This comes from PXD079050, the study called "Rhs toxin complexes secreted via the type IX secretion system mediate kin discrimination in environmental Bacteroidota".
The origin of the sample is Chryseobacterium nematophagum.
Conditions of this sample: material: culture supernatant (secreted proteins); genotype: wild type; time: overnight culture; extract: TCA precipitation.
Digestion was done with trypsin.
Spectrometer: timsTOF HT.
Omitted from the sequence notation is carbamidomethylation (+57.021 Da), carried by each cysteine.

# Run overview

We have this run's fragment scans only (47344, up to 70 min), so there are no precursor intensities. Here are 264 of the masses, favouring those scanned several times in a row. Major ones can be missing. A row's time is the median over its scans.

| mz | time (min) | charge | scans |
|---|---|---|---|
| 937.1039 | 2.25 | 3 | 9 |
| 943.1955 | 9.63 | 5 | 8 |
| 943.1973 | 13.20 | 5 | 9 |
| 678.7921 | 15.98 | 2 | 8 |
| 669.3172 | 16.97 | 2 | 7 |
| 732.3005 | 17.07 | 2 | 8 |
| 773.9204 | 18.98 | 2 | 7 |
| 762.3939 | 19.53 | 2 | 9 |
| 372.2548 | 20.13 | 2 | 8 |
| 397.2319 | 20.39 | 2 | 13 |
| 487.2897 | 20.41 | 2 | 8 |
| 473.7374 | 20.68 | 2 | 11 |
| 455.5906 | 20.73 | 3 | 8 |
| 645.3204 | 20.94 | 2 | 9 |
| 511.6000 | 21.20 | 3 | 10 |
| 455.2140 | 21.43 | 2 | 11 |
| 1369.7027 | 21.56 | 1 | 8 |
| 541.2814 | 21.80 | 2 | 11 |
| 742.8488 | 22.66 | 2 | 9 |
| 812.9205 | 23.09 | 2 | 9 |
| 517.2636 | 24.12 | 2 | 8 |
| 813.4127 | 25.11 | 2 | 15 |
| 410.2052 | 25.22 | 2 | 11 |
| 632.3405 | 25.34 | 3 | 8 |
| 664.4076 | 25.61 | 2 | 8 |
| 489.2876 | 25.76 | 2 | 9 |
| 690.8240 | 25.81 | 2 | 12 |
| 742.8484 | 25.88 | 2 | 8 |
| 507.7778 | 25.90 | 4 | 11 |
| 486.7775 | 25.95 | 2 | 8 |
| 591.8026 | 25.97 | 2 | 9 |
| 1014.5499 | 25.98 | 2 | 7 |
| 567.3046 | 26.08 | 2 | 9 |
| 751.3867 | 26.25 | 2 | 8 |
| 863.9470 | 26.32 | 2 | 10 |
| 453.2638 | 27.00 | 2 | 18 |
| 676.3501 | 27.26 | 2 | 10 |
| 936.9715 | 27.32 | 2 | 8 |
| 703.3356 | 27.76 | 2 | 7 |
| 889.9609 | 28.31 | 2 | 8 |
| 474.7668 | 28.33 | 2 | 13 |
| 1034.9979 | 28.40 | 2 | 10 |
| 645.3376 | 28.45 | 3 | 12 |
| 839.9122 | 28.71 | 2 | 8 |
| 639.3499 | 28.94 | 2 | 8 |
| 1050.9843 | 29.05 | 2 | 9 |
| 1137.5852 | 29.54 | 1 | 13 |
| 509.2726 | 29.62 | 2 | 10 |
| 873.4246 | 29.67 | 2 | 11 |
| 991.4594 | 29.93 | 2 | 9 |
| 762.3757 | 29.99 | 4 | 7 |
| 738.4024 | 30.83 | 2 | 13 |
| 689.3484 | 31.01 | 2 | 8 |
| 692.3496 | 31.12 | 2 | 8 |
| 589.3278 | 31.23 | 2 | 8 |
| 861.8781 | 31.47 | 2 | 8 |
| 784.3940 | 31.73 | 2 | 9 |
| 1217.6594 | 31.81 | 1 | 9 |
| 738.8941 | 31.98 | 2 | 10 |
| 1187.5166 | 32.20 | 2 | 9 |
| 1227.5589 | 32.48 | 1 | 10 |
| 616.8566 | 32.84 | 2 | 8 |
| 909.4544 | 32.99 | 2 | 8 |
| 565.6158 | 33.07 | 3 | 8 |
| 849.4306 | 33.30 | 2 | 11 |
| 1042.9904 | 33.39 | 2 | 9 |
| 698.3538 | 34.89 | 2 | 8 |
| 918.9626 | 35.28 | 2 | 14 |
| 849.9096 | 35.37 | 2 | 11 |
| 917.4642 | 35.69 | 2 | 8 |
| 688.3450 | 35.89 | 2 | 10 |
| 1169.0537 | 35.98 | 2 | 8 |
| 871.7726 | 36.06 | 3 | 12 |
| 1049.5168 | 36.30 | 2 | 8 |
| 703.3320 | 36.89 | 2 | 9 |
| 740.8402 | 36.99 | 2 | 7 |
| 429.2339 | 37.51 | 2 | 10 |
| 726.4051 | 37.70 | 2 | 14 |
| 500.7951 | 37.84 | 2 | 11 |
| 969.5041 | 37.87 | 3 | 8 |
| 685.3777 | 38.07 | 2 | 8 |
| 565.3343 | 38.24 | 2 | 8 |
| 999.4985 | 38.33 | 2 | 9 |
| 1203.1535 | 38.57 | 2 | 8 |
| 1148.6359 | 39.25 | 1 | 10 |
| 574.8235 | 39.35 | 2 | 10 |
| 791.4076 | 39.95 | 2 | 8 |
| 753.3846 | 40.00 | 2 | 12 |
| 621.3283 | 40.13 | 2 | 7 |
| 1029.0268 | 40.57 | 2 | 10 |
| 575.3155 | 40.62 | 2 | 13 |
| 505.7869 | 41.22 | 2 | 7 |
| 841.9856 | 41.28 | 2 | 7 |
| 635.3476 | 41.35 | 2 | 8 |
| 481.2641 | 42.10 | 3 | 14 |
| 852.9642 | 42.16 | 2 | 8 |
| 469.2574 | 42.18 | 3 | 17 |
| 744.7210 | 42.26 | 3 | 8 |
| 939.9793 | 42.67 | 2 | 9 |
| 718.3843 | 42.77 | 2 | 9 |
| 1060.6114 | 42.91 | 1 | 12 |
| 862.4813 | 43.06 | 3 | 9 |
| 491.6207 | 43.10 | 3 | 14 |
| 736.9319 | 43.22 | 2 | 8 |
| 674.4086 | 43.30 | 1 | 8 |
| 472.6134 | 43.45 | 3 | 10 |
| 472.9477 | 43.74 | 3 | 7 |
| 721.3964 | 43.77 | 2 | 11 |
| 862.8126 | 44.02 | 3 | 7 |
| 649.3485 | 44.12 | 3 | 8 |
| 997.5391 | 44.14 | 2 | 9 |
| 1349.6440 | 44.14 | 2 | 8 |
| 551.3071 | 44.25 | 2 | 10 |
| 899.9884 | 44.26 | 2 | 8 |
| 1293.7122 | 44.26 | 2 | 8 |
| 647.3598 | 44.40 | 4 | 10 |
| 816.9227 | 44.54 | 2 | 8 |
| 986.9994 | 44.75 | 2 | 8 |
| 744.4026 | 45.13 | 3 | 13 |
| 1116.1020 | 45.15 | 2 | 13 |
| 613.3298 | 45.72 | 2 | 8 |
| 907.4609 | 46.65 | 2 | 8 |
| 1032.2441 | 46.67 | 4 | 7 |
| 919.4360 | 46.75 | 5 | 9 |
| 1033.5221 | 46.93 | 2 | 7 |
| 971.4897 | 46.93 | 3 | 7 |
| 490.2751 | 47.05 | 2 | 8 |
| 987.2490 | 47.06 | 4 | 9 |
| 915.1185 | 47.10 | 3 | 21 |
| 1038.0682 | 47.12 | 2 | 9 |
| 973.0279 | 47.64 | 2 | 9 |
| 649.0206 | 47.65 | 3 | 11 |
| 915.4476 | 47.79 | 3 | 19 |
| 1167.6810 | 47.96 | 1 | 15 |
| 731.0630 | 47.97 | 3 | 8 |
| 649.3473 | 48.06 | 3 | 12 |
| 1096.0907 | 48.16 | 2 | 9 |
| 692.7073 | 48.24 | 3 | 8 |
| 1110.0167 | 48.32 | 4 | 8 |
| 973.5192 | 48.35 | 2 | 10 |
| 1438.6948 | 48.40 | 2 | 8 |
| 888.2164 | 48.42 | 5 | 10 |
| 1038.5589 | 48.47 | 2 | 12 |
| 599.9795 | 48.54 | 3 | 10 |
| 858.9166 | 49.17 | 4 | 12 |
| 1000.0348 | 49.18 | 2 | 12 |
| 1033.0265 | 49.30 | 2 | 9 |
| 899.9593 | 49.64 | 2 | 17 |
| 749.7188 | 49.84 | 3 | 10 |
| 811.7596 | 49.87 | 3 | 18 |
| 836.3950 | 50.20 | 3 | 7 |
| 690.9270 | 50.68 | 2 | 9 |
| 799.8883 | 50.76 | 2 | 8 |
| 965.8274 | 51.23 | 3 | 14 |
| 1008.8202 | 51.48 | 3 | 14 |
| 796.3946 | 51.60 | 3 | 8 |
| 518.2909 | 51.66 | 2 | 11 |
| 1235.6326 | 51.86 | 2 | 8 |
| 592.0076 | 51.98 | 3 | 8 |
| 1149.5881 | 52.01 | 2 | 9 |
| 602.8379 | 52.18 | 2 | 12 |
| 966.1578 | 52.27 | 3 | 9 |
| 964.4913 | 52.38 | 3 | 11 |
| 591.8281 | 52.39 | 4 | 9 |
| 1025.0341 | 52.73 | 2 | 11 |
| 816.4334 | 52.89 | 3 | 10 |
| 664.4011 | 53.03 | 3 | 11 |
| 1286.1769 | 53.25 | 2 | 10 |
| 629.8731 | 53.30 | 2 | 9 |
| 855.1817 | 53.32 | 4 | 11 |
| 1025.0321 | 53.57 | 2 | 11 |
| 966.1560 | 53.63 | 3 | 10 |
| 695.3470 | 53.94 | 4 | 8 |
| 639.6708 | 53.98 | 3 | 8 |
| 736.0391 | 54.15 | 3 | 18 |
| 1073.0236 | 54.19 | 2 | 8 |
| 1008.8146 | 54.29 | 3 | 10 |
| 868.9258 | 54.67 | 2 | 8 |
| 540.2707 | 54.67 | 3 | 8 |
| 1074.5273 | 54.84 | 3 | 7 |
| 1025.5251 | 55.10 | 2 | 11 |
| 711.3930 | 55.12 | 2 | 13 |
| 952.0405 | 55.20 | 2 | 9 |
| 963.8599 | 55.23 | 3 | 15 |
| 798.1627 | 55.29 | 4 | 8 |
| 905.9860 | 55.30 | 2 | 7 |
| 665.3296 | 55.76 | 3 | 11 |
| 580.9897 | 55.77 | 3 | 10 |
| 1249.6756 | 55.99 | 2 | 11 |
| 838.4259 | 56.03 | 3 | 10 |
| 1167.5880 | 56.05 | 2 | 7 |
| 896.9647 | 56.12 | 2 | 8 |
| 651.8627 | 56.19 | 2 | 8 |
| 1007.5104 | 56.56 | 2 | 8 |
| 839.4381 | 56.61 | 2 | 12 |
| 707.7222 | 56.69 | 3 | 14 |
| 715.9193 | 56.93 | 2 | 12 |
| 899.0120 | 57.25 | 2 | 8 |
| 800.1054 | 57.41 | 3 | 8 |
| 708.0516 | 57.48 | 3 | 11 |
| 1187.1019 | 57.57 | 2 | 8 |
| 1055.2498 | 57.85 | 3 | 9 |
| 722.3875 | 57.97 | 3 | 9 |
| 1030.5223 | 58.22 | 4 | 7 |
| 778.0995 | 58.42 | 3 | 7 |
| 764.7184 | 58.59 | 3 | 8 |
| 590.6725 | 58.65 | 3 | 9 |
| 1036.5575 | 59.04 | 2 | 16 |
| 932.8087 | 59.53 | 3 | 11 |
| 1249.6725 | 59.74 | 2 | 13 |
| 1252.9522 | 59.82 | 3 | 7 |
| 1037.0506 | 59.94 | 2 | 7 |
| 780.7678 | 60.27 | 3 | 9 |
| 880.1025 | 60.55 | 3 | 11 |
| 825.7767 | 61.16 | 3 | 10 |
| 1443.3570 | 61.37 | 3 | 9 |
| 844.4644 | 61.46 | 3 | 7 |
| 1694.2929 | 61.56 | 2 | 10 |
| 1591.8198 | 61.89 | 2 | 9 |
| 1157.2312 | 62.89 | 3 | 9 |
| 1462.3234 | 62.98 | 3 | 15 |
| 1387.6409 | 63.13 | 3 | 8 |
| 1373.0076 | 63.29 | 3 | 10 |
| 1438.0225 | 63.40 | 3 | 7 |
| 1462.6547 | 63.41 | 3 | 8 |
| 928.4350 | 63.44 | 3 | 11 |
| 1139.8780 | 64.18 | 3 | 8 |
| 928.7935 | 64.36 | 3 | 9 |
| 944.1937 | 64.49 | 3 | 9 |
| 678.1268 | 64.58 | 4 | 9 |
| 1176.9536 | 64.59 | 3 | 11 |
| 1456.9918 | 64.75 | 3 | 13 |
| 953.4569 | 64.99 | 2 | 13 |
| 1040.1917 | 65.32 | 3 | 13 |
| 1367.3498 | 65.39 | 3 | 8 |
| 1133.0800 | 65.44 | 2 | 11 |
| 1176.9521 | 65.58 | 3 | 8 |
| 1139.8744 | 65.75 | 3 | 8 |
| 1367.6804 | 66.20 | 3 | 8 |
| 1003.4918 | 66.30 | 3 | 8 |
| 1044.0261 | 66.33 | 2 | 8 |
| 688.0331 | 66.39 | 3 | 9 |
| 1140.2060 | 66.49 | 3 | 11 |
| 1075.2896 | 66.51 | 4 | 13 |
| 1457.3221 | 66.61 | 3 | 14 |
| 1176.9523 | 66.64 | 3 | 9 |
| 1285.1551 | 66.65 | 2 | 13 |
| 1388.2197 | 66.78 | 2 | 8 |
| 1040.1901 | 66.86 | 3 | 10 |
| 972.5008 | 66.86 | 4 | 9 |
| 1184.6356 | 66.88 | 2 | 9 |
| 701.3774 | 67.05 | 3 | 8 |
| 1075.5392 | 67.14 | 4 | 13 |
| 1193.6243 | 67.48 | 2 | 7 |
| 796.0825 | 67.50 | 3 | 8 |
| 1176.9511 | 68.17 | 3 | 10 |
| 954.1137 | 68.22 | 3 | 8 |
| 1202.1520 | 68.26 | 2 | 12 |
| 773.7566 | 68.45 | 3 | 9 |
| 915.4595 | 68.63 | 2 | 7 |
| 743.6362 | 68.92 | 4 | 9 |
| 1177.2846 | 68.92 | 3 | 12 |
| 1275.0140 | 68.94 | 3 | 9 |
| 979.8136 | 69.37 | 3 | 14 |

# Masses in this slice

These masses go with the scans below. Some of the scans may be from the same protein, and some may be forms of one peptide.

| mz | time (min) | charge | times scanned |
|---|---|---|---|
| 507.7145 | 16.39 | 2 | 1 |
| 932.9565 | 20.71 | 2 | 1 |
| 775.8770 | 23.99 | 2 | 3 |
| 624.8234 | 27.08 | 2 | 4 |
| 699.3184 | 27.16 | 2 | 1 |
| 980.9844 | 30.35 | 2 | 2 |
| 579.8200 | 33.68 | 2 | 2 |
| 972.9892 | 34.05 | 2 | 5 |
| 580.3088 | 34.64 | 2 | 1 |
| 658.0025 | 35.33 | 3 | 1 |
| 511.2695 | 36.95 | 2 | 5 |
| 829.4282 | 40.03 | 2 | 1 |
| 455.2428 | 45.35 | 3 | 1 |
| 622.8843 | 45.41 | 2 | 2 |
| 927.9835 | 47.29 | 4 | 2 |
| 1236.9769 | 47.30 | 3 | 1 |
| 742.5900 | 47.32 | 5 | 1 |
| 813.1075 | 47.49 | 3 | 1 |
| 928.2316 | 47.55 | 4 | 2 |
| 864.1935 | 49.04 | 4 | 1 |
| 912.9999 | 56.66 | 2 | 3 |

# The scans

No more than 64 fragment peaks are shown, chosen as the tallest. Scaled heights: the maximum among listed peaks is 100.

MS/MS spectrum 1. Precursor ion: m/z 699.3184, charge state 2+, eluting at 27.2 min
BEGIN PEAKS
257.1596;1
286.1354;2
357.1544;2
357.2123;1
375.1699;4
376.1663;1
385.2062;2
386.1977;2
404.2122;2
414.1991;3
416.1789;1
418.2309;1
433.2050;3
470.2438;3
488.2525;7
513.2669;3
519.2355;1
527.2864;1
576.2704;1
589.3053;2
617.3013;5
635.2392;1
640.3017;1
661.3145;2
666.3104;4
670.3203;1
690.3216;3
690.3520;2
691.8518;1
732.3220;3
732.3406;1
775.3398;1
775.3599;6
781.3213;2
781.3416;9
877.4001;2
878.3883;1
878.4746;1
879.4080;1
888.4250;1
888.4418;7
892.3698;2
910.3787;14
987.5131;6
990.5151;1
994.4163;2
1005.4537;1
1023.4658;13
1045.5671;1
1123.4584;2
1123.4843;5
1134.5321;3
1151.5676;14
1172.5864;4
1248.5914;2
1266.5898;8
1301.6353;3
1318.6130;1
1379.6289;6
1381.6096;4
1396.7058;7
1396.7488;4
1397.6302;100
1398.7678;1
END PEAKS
Top hit: MDKLEDFDEQK
Conf.: 0.99
Fragment ions: 257.1596 is y2-H2O, 357.1544 is b3-H2O, 357.2123 is int(DKL), 375.1699 is b3, 386.1977 is y3-H2O, 404.2122 is y3, 470.2438 is b4-H2O, 488.2525 is b4, 519.2355 is y4, 589.3053 is a5, 617.3013 is b5, 666.3104 is y5, 690.3216 is precursor-H2O++, 732.3220 is b6, 781.3416 is y6, 879.4080 is b7, 892.3698 is y7-H2O, 910.3787 is y7, 994.4163 is b8, 1005.4537 is y8-H2O, 1023.4658 is y8, 1123.4584 is b9, 1134.5321 is y9-NH3, 1151.5676 is y9, 1248.5914 is y10-H2O, 1266.5898 is y10, 1397.6302 is precursor

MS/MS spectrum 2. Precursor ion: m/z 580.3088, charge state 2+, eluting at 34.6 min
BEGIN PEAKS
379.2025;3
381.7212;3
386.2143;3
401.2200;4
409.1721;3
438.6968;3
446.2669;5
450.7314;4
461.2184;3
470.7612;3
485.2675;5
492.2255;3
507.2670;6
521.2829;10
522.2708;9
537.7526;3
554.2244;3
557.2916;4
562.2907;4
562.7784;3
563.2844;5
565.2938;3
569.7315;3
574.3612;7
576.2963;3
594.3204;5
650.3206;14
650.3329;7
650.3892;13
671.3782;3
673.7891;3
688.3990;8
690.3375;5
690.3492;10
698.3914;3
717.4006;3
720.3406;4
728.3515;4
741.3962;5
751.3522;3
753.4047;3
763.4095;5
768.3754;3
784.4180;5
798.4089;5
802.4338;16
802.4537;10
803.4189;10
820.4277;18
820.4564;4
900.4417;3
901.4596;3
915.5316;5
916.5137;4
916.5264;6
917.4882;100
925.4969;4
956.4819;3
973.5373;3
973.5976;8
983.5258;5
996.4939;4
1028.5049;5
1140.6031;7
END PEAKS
Top hit: LEPGLQ[Deamidated]FAQR
Conf.: 0.75
Competing matches: LEPGLQFAQ[Deamidated]R (0.20)
These differ only in where the modification sits.
Fragment ions under the best match: 379.2025 is b4-H2O, 450.7314 is y8-NH3++, 521.2829 is y4, 650.3206 is y5, 763.4095 is y6, 803.4189 is y7-NH3, 820.4277 is y7, 900.4417 is y8-NH3, 917.4882 is y8, 1028.5049 is y9-H2O

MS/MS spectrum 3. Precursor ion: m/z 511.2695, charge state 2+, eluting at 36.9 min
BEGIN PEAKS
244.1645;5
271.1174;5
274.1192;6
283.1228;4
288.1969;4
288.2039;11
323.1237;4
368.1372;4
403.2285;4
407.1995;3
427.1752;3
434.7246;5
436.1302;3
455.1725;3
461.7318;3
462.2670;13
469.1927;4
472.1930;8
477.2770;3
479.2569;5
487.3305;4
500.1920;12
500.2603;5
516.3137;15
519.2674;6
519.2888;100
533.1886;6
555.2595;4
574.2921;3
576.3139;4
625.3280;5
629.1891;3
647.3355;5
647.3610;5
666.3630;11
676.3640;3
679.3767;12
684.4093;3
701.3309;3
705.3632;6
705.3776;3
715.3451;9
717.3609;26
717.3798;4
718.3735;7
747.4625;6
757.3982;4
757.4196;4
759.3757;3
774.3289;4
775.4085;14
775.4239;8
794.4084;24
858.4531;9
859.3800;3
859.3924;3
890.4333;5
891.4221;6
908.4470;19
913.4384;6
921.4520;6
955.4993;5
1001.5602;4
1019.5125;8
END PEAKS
Top hit: LNDYLDLR
Conf.: 0.99
Fragment ions: 288.2039 is y2, 403.2285 is y3, 516.3137 is y4, 679.3767 is y5, 794.4084 is y6, 890.4333 is y7-H2O, 891.4221 is y7-NH3, 908.4470 is y7

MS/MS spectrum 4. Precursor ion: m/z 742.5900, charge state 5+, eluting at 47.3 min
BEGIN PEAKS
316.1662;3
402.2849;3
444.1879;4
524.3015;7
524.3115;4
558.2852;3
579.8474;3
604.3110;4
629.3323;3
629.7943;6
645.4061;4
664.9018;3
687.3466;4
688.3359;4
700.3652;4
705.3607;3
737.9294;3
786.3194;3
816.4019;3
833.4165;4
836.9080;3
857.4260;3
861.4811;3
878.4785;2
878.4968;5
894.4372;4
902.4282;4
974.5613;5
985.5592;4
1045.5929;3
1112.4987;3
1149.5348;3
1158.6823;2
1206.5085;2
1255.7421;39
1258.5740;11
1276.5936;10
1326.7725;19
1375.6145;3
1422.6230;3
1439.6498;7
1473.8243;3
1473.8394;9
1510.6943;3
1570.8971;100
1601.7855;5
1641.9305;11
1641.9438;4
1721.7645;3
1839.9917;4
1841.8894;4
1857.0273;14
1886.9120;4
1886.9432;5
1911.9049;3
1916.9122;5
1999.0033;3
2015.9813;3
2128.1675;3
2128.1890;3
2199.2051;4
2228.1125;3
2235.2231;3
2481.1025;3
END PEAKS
Top hit: QLTFNTQSNNQYAAGTLTNAPFAPIALTDKDKVR
Conf.: 0.99
Fragment ions: 316.1662 is int(APF), 402.2849 is y3, 444.1879 is int(QSNN), 524.3015 is y14+++, 579.8474 is y10++, 604.3110 is b5, 645.4061 is y5, 687.3466 is b6-H2O, 688.3359 is b6-NH3, 705.3607 is b6, 816.4019 is b7-NH3, 833.4165 is b7, 861.4811 is y7, 878.4968 is y16++, 902.4282 is b8-H2O, 974.5613 is y8, 985.5592 is y18++, 1045.5929 is y9, 1158.6823 is y10, 1255.7421 is y11, 1258.5740 is b11-H2O, 1276.5936 is b11, 1326.7725 is y12, 1422.6230 is b12-NH3, 1439.6498 is b12, 1473.8394 is y13, 1510.6943 is b13, 1570.8971 is y14, 1641.9305 is y15, 1721.7645 is b16-H2O, 1839.9917 is y17-NH3, 1857.0273 is y17, 2128.1675 is y20, 2199.2051 is y21

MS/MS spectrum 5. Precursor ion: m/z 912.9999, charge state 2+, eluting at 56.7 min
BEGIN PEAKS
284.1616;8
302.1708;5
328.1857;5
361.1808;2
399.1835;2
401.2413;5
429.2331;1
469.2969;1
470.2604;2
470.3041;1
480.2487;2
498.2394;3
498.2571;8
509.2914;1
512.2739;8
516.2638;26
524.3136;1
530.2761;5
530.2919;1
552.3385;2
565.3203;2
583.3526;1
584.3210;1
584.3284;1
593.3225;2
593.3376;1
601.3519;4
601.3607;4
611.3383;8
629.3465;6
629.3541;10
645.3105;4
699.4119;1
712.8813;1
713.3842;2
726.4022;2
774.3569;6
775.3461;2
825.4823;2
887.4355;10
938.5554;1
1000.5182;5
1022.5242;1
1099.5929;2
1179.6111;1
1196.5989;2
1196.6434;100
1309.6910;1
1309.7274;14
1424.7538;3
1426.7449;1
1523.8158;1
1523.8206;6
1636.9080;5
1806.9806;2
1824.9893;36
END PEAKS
Top hit: STLVDIPVLLEFHGER
Conf.: 0.99
Fragment ions: 284.1616 is b3-H2O, 302.1708 is b3, 328.1857 is int(LVD), 361.1808 is y3, 401.2413 is b4, 429.2331 is int(TLVD), 498.2394 is y4, 498.2571 is b5-H2O, 516.2638 is b5, 552.3385 is int(PVLLE), 601.3519 is a6, 611.3383 is b6-H2O, 629.3541 is b6, 645.3105 is y5, 699.4119 is int(PVLLEF), 712.8813 is y12++, 713.3842 is y12++ 13C, 726.4022 is b7, 774.3569 is y6, 825.4823 is b8, 887.4355 is y7, 938.5554 is b9, 1000.5182 is y8, 1099.5929 is y9, 1179.6111 is y10-NH3, 1196.6434 is y10, 1309.7274 is y11, 1424.7538 is y12, 1523.8206 is y13, 1636.9080 is y14, 1824.9893 is precursor

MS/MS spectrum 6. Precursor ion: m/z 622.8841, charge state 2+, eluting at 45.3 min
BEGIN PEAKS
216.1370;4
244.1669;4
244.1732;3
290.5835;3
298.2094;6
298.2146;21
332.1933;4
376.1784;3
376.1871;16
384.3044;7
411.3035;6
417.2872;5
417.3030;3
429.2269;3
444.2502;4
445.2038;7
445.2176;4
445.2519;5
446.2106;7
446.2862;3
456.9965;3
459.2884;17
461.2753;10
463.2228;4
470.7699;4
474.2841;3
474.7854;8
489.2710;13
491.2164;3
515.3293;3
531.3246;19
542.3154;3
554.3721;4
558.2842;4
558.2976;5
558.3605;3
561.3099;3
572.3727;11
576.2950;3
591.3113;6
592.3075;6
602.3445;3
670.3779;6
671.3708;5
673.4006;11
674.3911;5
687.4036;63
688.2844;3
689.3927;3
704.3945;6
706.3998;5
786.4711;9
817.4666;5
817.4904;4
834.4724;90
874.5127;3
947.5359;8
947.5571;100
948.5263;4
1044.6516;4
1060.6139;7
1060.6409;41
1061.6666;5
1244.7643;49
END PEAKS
Top hit: ALILFDLSKPK
Conf.: 0.99
Fragment ions: 244.1669 is y2, 298.2146 is b3, 376.1871 is int(LFD), 411.3035 is b4, 459.2884 is y4, 474.2841 is y8++, 489.2710 is int(ILFD), 554.3721 is y5-H2O, 558.3605 is b5, 572.3727 is y5, 670.3779 is y6-NH3, 673.4006 is b6, 687.4036 is y6, 786.4711 is b7, 834.4724 is y7, 947.5571 is y8, 1060.6409 is y9, 1244.7643 is precursor

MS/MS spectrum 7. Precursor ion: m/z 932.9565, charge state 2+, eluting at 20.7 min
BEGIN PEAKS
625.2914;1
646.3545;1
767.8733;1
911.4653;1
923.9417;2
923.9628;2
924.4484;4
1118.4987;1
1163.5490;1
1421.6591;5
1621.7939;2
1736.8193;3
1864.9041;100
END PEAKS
Top hit: GSVSLATSDHYTNAKGEK
Conf.: 0.90
Fragment ions: 625.2914 is y11++, 646.3545 is y6, 767.8733 is y14++, 923.9417 is precursor-H2O++, 924.4484 is precursor-NH3++, 1118.4987 is b11, 1421.6591 is y13, 1621.7939 is y15, 1864.9041 is precursor

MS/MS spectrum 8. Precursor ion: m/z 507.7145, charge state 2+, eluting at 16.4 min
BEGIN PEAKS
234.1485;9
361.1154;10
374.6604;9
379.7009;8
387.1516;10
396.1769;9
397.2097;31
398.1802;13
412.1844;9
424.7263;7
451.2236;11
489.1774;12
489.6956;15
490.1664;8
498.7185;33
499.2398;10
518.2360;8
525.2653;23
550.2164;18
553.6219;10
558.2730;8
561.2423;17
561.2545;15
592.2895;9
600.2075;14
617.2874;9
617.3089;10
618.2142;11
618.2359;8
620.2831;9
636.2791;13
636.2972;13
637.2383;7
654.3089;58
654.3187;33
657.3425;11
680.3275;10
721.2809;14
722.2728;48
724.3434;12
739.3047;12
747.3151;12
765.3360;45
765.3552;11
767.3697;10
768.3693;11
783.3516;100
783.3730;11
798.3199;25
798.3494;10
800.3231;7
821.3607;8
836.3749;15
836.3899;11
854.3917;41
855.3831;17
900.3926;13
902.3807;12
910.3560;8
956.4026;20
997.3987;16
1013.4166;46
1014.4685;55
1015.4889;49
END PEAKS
Top hit: CAEEQYSK
Conf.: 0.99
Fragment ions: 234.1485 is y2, 361.1154 is b3, 387.1516 is int(EEQ), 397.2097 is y3, 490.1664 is b4, 525.2653 is y4, 550.2164 is int(EEQY), 600.2075 is b5-H2O, 618.2142 is b5, 636.2972 is y5-H2O, 654.3089 is y5, 765.3360 is y6-H2O, 783.3516 is y6, 836.3749 is y7-H2O, 854.3917 is y7

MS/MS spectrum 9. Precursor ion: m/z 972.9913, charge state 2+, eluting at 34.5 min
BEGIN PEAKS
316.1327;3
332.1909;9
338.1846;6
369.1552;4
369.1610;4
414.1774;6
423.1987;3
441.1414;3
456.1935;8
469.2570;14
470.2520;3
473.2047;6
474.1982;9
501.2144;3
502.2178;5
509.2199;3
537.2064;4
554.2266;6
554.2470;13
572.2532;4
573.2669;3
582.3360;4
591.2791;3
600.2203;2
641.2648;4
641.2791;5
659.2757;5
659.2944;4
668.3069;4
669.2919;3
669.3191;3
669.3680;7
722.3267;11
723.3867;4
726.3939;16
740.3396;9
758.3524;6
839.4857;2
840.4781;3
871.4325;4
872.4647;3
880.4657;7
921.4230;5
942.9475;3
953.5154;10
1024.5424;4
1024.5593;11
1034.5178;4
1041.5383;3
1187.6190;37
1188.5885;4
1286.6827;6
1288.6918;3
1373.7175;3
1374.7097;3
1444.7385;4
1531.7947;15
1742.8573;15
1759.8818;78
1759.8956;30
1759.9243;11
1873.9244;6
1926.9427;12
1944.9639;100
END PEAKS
Top hit: ANPMSASVYANLGSIHGQK
Conf.: 0.99
Fragment ions: 316.1327 is int(PMS), 332.1909 is y3, 338.1846 is int(SIH), 414.1774 is b4, 469.2570 is y4, 501.2144 is b5, 554.2470 is b6-H2O, 572.2532 is b6, 573.2669 is int(PMSASV), 582.3360 is y5, 641.2648 is b7-H2O, 659.2757 is b7, 669.3680 is y6, 726.3939 is y7, 740.3396 is b8-H2O, 758.3524 is b8, 839.4857 is y8, 871.4325 is y17-H2O++, 921.4230 is b9, 953.5154 is y9, 1024.5593 is y10, 1187.6190 is y11, 1286.6827 is y12, 1373.7175 is y13, 1374.7097 is y13 13C, 1444.7385 is y14, 1531.7947 is y15, 1742.8573 is y17-NH3, 1759.8818 is y17, 1873.9244 is y18, 1944.9639 is precursor

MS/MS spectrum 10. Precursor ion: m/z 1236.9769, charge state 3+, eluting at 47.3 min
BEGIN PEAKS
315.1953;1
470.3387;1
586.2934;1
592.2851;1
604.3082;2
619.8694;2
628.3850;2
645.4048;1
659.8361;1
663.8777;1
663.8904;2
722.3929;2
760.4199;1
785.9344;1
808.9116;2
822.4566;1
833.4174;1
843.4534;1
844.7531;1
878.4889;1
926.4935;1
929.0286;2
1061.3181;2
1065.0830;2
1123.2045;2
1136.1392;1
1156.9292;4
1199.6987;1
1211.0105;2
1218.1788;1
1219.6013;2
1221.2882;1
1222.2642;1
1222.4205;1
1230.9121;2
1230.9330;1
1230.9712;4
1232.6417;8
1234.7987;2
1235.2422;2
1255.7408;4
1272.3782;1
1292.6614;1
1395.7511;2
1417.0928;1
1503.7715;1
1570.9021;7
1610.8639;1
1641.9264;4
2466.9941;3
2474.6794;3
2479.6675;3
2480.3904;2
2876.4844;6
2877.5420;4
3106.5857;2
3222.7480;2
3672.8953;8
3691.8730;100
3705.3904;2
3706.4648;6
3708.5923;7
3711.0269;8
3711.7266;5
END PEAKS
The same neutral mass as scan 4, at another charge and at about the same time. Shared peaks include that scan's b5, b7, y5, y11, y14, y15 and y16++.
Top hit: QLTFNTQSNNQYAAGTLTNAPFAPIALTDKDKVR
Conf.: 0.90
Fragment ions: 586.2934 is b5-H2O, 604.3082 is b5, 619.8694 is y11-NH3++, 628.3850 is y5-NH3, 645.4048 is y5, 663.8904 is y12++, 760.4199 is y6, 833.4174 is b7, 843.4534 is y7-H2O, 878.4889 is y16++, 929.0286 is y17++, 1230.9712 is precursor-H2O+++, 1255.7408 is y11, 1570.9021 is y14, 1641.9264 is y15, 2876.4844 is y27

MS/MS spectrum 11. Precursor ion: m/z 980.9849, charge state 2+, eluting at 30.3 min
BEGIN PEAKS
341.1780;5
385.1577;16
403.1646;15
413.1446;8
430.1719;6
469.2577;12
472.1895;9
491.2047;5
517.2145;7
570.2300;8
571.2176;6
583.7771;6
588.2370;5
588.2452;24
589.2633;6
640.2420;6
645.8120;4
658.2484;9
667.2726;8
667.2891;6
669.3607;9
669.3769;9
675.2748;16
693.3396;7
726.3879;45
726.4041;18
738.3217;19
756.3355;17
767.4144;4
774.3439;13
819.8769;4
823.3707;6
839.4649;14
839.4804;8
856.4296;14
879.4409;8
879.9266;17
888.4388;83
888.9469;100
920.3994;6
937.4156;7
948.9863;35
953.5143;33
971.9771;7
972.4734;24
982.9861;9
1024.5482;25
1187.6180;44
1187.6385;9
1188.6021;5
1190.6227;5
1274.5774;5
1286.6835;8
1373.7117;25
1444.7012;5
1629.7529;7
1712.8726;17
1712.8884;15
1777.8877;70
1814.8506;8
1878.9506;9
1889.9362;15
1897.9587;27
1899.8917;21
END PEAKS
Relative to scan 9, this peptide measures about 15.99 Da heavier. The peaks in common include that scan's y6, y7, y8, y9, y10, y11, y12 and y13. Shifted by that mass: scan 9's b4 to 430.1719, b5 to 517.2145, b6 to 588.2452, b7 to 675.2748, b8 to 774.3439.
Top hit: ANPM[Oxidation]SASVYANLGSIHGQK
Conf.: 0.99
Fragment ions: 403.1646 is int(PM[Oxidation]SA), 413.1446 is b4-NH3, 430.1719 is b4, 469.2577 is y4, 517.2145 is b5, 570.2300 is b6-H2O, 571.2176 is b6-NH3, 588.2452 is b6, 589.2633 is int(PM[Oxidation]SASV), 658.2484 is b7-NH3, 669.3607 is y6, 675.2748 is b7, 726.3879 is y7, 756.3355 is b8-H2O, 774.3439 is b8, 839.4804 is y8, 879.4409 is y17-H2O++, 879.9266 is y17-NH3++, 888.4388 is y17++, 888.9469 is y17++ 13C, 937.4156 is b9, 948.9863 is precursor-CH4SO++, 953.5143 is y9, 971.9771 is precursor-H2O++, 972.4734 is precursor-NH3++, 1024.5482 is y10, 1187.6180 is y11, 1274.5774 is b13-H2O, 1286.6835 is y12, 1373.7117 is y13, 1629.7529 is b16, 1814.8506 is b18, 1889.9362 is y18

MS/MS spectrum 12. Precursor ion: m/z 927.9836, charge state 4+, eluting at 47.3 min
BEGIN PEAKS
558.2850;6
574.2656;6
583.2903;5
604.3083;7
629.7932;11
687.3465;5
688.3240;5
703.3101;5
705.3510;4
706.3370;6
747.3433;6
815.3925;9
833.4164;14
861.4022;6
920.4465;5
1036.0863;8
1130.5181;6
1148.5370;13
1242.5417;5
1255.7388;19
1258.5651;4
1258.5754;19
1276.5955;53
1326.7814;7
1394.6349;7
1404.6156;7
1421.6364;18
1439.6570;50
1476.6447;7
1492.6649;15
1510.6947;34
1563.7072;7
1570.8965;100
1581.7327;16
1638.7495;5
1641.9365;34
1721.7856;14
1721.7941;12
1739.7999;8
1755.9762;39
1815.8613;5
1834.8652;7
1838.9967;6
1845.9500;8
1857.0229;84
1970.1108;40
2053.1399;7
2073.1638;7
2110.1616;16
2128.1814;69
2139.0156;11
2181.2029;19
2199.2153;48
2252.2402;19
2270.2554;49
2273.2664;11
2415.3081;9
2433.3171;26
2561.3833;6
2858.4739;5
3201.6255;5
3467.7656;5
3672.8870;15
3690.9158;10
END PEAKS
The same neutral mass as scan 10, in a different charge state and at about the same time. Shared peaks include scan 10's b5, b7, y11, y14 and y15.
Top hit: QLTFNTQSNNQYAAGTLTNAPFAPIALTDKDKVR
Conf.: 0.99
Fragment ions: 604.3083 is b5, 687.3465 is b6-H2O, 705.3510 is b6, 833.4164 is b7, 920.4465 is b8, 1036.0863 is y19++, 1130.5181 is b10-H2O, 1148.5370 is b10, 1255.7388 is y11, 1258.5754 is b11-H2O, 1276.5955 is b11, 1326.7814 is y12, 1421.6364 is b12-H2O, 1439.6570 is b12, 1510.6947 is b13, 1570.8965 is y14, 1581.7327 is b14, 1638.7495 is b15, 1641.9365 is y15, 1721.7856 is b16-H2O, 1739.7999 is b16, 1755.9762 is y16, 1834.8652 is b17-H2O, 1857.0229 is y17, 1970.1108 is y18, 2053.1399 is y19-H2O, 2110.1616 is y20-H2O, 2128.1814 is y20, 2139.0156 is b20, 2181.2029 is y21-H2O, 2199.2153 is y21, 2252.2402 is y22-H2O, 2270.2554 is y22, 2415.3081 is y23-H2O, 2433.3171 is y23, 2561.3833 is y24, 2858.4739 is y27-H2O, 3201.6255 is y30-H2O, 3467.7656 is y32

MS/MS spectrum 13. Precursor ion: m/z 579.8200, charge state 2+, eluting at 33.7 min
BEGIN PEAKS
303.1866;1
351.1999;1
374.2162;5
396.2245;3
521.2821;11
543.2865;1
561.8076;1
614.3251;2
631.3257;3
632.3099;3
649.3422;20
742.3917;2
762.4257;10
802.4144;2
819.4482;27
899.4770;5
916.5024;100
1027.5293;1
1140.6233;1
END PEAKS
Top hit: LEPGLQFAQR
Conf.: 0.99
Fragment ions: 374.2162 is y3, 396.2245 is int(PGLQ), 521.2821 is y4, 632.3099 is y5-NH3, 649.3422 is y5, 762.4257 is y6, 802.4144 is y7-NH3, 819.4482 is y7, 899.4770 is y8-NH3, 916.5024 is y8, 1027.5293 is y9-H2O

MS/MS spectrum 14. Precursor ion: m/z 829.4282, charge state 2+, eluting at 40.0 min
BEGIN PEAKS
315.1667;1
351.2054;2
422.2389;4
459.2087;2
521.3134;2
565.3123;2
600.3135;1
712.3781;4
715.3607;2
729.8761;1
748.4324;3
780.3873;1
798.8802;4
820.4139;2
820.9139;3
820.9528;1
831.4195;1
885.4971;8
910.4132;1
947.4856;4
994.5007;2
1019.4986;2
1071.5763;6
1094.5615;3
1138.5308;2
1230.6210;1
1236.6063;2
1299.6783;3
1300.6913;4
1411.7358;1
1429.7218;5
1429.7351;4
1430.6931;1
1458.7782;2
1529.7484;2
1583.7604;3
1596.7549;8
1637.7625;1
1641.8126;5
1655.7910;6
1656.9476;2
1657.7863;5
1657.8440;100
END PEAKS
Top hit: VEETQWHNLVAFGK
Conf.: 0.99
Fragment ions: 351.2054 is y3, 422.2389 is y4, 459.2087 is b4, 521.3134 is y5, 600.3135 is y10++, 715.3607 is y12++, 748.4324 is y7, 820.4139 is precursor-H2O++, 820.9139 is precursor-NH3++, 885.4971 is y8, 910.4132 is b7, 1071.5763 is y9, 1236.6063 is b10, 1300.6913 is y11, 1411.7358 is y12-H2O, 1429.7218 is y12, 1657.8440 is precursor

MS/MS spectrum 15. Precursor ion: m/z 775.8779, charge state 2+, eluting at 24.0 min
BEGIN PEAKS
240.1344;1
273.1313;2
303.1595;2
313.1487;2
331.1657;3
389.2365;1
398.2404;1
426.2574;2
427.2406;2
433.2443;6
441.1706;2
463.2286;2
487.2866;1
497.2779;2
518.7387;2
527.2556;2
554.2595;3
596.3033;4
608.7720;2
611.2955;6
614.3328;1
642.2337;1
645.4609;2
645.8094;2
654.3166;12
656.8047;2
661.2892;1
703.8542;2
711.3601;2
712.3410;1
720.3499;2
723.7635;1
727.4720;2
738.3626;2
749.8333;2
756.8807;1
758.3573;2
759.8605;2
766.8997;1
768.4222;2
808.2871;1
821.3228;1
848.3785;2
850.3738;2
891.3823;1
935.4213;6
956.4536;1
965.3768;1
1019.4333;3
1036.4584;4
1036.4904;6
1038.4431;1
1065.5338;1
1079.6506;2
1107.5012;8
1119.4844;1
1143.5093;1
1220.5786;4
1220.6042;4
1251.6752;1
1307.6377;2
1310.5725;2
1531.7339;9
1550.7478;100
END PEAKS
Top hit: GSVSLATSDHYTNAK
Conf.: 0.99
Fragment ions: 313.1487 is b4-H2O, 331.1657 is b4, 433.2443 is y4, 441.1706 is int(TSDH), 497.2779 is b6-H2O, 518.7387 is y9++, 554.2595 is y10++, 596.3033 is y5, 645.8094 is y12-NH3++, 654.3166 is y12++, 703.8542 is y13++, 738.3626 is y14-H2O++, 848.3785 is y7, 935.4213 is y8, 1019.4333 is y9-NH3, 1036.4584 is y9, 1107.5012 is y10, 1220.5786 is y11, 1307.6377 is y12, 1550.7478 is precursor

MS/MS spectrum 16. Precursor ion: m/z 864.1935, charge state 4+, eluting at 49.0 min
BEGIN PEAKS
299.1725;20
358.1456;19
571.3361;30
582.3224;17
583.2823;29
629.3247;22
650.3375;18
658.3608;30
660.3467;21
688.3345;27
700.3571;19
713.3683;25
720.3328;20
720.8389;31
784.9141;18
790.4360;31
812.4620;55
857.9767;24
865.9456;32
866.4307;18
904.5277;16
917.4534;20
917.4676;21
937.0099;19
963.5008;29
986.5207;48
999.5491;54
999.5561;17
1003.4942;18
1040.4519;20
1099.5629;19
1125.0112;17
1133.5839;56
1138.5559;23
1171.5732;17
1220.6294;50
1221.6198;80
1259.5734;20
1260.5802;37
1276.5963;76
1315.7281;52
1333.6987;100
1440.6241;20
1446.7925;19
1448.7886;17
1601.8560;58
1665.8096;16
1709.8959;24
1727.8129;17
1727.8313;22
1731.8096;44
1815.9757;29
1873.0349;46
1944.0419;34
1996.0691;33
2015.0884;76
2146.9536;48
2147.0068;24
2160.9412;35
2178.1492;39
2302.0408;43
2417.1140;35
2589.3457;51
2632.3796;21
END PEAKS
Relative to scan 12, this peptide measures about 255.16 Da lighter. Shared peaks include that scan's b11. Shifted by that mass: that scan's y14 to 1315.7281 (y12 here), y17 to 1601.8560 (y15 here), y21 to 1944.0419 (y19 here), y22 to 2015.0884 (y20 here), y23 to 2178.1492 (y21 here).
Top hit: QLTFNTQSNNQYAAGTLTNAPFAPIALTDKDK
Conf.: 0.90
Fragment ions: 658.3608 is y12++, 688.3345 is b6-NH3, 790.4360 is y7, 857.9767 is y16++, 937.0099 is y18++, 1259.5734 is b11-NH3, 1276.5963 is b11, 1315.7281 is y12, 1601.8560 is y15, 1815.9757 is y17, 1944.0419 is y19, 2015.0884 is y20, 2178.1492 is y21

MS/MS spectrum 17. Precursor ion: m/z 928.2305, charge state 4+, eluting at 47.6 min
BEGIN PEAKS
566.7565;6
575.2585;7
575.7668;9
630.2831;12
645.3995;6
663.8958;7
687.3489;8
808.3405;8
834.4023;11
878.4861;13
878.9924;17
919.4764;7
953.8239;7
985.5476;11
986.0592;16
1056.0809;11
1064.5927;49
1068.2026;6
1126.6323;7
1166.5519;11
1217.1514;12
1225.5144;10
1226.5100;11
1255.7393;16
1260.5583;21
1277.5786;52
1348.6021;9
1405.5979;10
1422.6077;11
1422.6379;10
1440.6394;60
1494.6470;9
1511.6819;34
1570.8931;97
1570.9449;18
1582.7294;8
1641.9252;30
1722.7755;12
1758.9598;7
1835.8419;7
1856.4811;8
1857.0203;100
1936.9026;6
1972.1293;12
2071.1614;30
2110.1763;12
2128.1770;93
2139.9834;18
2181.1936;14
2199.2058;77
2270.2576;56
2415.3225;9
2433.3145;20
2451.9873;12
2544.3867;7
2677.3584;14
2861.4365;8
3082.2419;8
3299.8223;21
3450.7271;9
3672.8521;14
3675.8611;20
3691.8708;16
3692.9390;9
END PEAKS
Relative to scan 4, this peptide measures about 0.98 Da heavier. Recurring here: that scan's y11, y14, y15, y16++, y17, y18++, y20 and y21. Moved by the same mass: scan 4's b7 to 834.4023, b11 to 1277.5786, b12 to 1440.6394, b13 to 1511.6819.
Top hit: QLTFNTQ[Deamidated]SNNQYAAGTLTNAPFAPIALTDKDKVR
Conf.: 0.65
Competing matches: QLTFNTQSN[Deamidated]NQYAAGTLTNAPFAPIALTDKDKVR (0.05); QLTFN[Deamidated]TQSNNQYAAGTLTNAPFAPIALTDKDKVR (0.05)
These differ only in where the modification sits.
Fragment ions under the best match: 645.3995 is y5, 663.8958 is y12++, 687.3489 is b6-H2O, 834.4023 is b7, 878.4861 is y16++, 878.9924 is y16++ 13C, 985.5476 is y18++, 1056.0809 is y20-NH3++, 1064.5927 is y20++, 1126.6323 is y22-H2O++, 1217.1514 is y23++, 1255.7393 is y11, 1260.5583 is b11-NH3, 1277.5786 is b11, 1422.6379 is b12-H2O, 1440.6394 is b12, 1494.6470 is b13-NH3, 1511.6819 is b13, 1570.8931 is y14, 1582.7294 is b14, 1641.9252 is y15, 1722.7755 is b16-H2O, 1835.8419 is b17-H2O, 1857.0203 is y17, 1936.9026 is b18-H2O, 2071.1614 is y19, 2110.1763 is y20-H2O, 2128.1770 is y20, 2139.9834 is b20, 2181.1936 is y21-H2O, 2199.2058 is y21, 2270.2576 is y22, 2415.3225 is y23-H2O, 2433.3145 is y23, 2544.3867 is y24-NH3, 3450.7271 is y32-H2O

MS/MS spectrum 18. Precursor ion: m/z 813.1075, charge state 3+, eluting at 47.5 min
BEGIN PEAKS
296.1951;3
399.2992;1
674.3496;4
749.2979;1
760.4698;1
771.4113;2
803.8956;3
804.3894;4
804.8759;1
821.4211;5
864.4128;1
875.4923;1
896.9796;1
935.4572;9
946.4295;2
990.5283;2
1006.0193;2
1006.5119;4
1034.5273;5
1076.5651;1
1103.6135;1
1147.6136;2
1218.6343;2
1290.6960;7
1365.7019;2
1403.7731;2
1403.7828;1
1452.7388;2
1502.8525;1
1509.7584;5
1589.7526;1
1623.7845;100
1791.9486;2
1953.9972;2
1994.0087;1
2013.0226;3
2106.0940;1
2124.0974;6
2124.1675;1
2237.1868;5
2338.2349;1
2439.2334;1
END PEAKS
Top hit: VTLIGYTGKEVEIVNFENGNIK
Conf.: 0.90
Fragment ions: 296.1951 is b3-H2O, 674.3496 is y6, 804.3894 is y7-NH3, 821.4211 is y7, 935.4572 is y8, 1006.0193 is y18++, 1034.5273 is y9, 1147.6136 is y10, 1290.6960 is b12, 1403.7828 is b13, 1502.8525 is b14, 1953.9972 is y17, 1994.0087 is y18-NH3, 2106.0940 is y19-H2O, 2124.0974 is y19, 2237.1868 is y20, 2338.2349 is y21
Probably co-isolated: NGSFDIDDRISLGSK [z=2] - 760.4698 is y7, 875.4923 is y8, 990.5283 is y9, 1103.6135 is y10, 1218.6343 is y11, 1365.7019 is y12, 1452.7388 is y13, 1509.7584 is y14

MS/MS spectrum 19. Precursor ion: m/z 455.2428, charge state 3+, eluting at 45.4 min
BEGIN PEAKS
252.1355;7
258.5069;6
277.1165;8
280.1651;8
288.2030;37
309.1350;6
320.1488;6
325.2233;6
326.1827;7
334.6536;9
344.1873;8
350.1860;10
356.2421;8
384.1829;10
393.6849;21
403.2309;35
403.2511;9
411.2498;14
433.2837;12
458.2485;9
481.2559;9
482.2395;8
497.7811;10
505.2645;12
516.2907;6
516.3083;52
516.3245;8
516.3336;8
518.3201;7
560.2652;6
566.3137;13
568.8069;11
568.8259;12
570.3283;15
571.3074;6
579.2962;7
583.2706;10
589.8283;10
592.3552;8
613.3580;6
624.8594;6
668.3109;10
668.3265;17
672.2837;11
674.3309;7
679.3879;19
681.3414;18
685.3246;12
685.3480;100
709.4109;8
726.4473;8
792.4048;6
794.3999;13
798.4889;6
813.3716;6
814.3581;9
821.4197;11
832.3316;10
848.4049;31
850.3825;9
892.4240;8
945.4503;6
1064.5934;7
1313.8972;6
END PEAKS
Compared with scan 3, this peptide measures about 342.18 Da heavier. Shared peaks include scan 3's y2, y3, y4, y5 and y6.
Top hit: WRLNDYLDLR
Conf.: 0.99
Fragment ions: 288.2030 is y2, 403.2309 is y3, 481.2559 is b7++, 505.2645 is int(YLDL), 516.3083 is y4, 668.3109 is b5-NH3, 679.3879 is y5, 685.3480 is b5, 794.3999 is y6, 848.4049 is b6

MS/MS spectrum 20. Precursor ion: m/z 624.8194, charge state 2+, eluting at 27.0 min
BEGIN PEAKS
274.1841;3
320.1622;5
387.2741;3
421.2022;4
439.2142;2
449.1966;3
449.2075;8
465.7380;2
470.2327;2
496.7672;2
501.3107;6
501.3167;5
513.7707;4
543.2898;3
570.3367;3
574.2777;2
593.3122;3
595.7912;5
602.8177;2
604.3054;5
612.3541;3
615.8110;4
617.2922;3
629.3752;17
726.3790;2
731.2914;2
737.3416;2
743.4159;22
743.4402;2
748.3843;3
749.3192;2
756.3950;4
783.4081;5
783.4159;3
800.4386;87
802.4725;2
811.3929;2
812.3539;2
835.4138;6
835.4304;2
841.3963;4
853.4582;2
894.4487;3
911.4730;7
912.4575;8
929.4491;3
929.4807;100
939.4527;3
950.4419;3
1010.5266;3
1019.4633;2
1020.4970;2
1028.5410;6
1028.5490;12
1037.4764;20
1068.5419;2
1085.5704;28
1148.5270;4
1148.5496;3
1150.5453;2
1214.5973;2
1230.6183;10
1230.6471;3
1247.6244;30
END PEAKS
Top hit: YGVEGNQNLVR
Conf.: 0.99
Fragment ions: 274.1841 is y2, 320.1622 is b3, 387.2741 is y3, 449.2075 is b4, 501.3167 is y4, 543.2898 is y10++, 612.3541 is y5-NH3, 615.8110 is precursor-H2O++, 629.3752 is y5, 743.4159 is y6, 783.4081 is y7-NH3, 800.4386 is y7, 911.4730 is y8-H2O, 912.4575 is y8-NH3, 929.4807 is y8, 1028.5490 is y9, 1068.5419 is y10-NH3, 1085.5704 is y10
Probably co-isolated: IVSDSGETVNTK [z=2] - 748.3843 is y7, 835.4138 is y8, 950.4419 is y9, 1037.4764 is y10

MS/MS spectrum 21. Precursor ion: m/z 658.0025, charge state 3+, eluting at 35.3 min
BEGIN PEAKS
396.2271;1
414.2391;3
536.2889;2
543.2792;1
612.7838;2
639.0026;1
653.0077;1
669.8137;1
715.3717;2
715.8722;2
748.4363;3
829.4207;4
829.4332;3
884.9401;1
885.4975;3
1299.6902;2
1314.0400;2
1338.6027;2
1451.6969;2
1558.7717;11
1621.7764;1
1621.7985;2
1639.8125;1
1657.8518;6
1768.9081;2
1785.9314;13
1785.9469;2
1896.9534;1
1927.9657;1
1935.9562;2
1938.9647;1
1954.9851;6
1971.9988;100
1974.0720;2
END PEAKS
Against scan 14, this peptide measures about 314.14 Da heavier. Recurring here: scan 14's y7, y8 and y12++.
Top hit: GEKVEETQWHNLVAFGK
Conf.: 0.99
Fragment ions: 396.2271 is b4-H2O, 414.2391 is b4, 536.2889 is y9++, 543.2792 is b5, 612.7838 is b10++, 669.8137 is b11++, 715.3717 is y12++, 715.8722 is y12++ 13C, 748.4363 is y7, 829.4207 is y14++, 884.9401 is b15++, 885.4975 is y8, 1338.6027 is b11, 1451.6969 is b12, 1558.7717 is y13, 1621.7985 is b14, 1639.8125 is y14-H2O, 1657.8518 is y14, 1768.9081 is y15-NH3, 1785.9314 is y15, 1896.9534 is y16-H2O, 1971.9988 is precursor

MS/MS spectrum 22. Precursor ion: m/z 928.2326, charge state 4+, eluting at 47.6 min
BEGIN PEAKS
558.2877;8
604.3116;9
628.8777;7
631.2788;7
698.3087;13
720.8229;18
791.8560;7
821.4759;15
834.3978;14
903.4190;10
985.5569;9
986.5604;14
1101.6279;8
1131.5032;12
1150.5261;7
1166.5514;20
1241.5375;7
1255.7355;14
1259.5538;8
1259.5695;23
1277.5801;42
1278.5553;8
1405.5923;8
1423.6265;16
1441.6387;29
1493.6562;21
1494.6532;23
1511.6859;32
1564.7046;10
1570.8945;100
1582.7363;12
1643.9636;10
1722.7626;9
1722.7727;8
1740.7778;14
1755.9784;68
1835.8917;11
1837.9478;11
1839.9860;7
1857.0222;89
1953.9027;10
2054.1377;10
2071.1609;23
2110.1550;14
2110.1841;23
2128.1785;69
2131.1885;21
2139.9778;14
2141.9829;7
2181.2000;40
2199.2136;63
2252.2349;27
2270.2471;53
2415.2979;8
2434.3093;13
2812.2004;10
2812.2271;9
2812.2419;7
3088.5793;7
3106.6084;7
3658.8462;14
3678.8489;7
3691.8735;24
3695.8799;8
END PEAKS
Relative to scan 4, this peptide measures about 0.99 Da heavier. Recurring here: that scan's b5, y11, y14, y17, y18++, y20 and y21. Moved by the same mass: scan 4's b7 to 834.3978, b11 to 1277.5801, b13 to 1511.6859.
Top hit: QLTFNTQ[Deamidated]SNNQYAAGTLTNAPFAPIALTDKDKVR
Conf.: 0.55
Competing matches: QLTFNTQSN[Deamidated]NQYAAGTLTNAPFAPIALTDKDKVR (0.10); QLTFNTQSNN[Deamidated]QYAAGTLTNAPFAPIALTDKDKVR (0.10); QLTFNTQSNNQ[Deamidated]YAAGTLTNAPFAPIALTDKDKVR (0.05)
These differ only in where the modification sits.
Fragment ions under the best match: 604.3116 is b5, 821.4759 is y15++, 834.3978 is b7, 903.4190 is b8-H2O, 985.5569 is y18++, 1131.5032 is b10-H2O, 1255.7355 is y11, 1259.5695 is b11-H2O, 1277.5801 is b11, 1423.6265 is b12-NH3, 1493.6562 is b13-H2O, 1494.6532 is b13-NH3, 1511.6859 is b13, 1564.7046 is b14-H2O, 1570.8945 is y14, 1582.7363 is b14, 1722.7727 is b16-H2O, 1740.7778 is b16, 1755.9784 is y16, 1839.9860 is y17-NH3, 1857.0222 is y17, 2054.1377 is y19-NH3, 2071.1609 is y19, 2110.1550 is y20-H2O, 2128.1785 is y20, 2139.9778 is b20, 2181.2000 is y21-H2O, 2199.2136 is y21, 2252.2349 is y22-H2O, 2270.2471 is y22, 2415.2979 is y23-H2O, 3088.5793 is y29-H2O, 3106.6084 is y29

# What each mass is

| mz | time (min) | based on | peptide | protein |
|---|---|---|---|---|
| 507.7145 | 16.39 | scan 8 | CAEEQYSK | Tetratricopeptide repeat protein (A0A3M7LE93) |
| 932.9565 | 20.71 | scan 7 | GSVSLATSDHYTNAKGEK | ssb |
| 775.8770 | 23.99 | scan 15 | GSVSLATSDHYTNAK | ssb |
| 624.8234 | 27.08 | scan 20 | YGVEGNQNLVR | PorT family protein (A0A3M7LCG6) |
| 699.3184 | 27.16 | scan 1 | MDKLEDFDEQK | PorT family protein (A0A3M7LCG6) |
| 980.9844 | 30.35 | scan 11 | ANPM[Oxidation]SASVYANLGSIHGQK | Tetratricopeptide repeat protein (A0A3M7LE93) |
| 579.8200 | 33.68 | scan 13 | LEPGLQFAQR | PorT family protein (A0A3M7LCG6) |
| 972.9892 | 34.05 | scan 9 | ANPMSASVYANLGSIHGQK | Tetratricopeptide repeat protein (A0A3M7LE93) |
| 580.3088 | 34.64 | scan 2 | LEPGLQ[Deamidated]FAQR (site uncertain) | PorT family protein (A0A3M7LCG6) |
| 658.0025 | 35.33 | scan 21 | GEKVEETQWHNLVAFGK | ssb |
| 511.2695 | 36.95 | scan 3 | LNDYLDLR | PorT family protein (A0A3M7LCG6) |
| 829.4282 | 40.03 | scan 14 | VEETQWHNLVAFGK | ssb |
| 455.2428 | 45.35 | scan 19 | WRLNDYLDLR | PorT family protein (A0A3M7LCG6) |
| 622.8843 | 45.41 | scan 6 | ALILFDLSKPK | Tetratricopeptide repeat protein (A0A3M7LE93) |
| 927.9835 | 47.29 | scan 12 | QLTFNTQSNNQYAAGTLTNAPFAPIALTDKDKVR | PorT family protein (A0A3M7LCG6) |
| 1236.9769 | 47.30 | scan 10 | QLTFNTQSNNQYAAGTLTNAPFAPIALTDKDKVR | PorT family protein (A0A3M7LCG6) |
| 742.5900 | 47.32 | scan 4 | QLTFNTQSNNQYAAGTLTNAPFAPIALTDKDKVR | PorT family protein (A0A3M7LCG6) |
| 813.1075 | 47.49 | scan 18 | VTLIGYTGKEVEIVNFENGNIK | ssb |
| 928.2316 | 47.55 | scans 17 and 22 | QLTFNTQ[Deamidated]SNNQYAAGTLTNAPFAPIALTDKDKVR (uncertain) | PorT family protein (A0A3M7LCG6), if the peptide is right |
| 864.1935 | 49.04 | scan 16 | QLTFNTQSNNQYAAGTLTNAPFAPIALTDKDK | PorT family protein (A0A3M7LCG6) |
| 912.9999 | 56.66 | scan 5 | STLVDIPVLLEFHGER | PorT family protein (A0A3M7LCG6) |

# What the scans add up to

- Scans 1, 2, 3, 4, 5, 10, 12, 13, 16, 19 and 20: 8 peptides of PorT family protein (D1632_08980, A0A3M7LCG6). These scans cover residues 30-40, 62-72, 87-140 and 144-159 of its 260 residues. Scans 17 and 22 may belong here too.
- Scans 6, 8, 9 and 11: 3 peptides of Tetratricopeptide repeat protein (D1632_09375, A0A3M7LE93). These scans cover residues 36-43, 84-102 and 231-241 of its 272 residues.
- Scans 7, 14, 15, 18 and 21: 5 peptides of Single-stranded DNA-binding protein (ssb, A0A3M7TI54). These scans cover residues 7-60 of its 110 residues.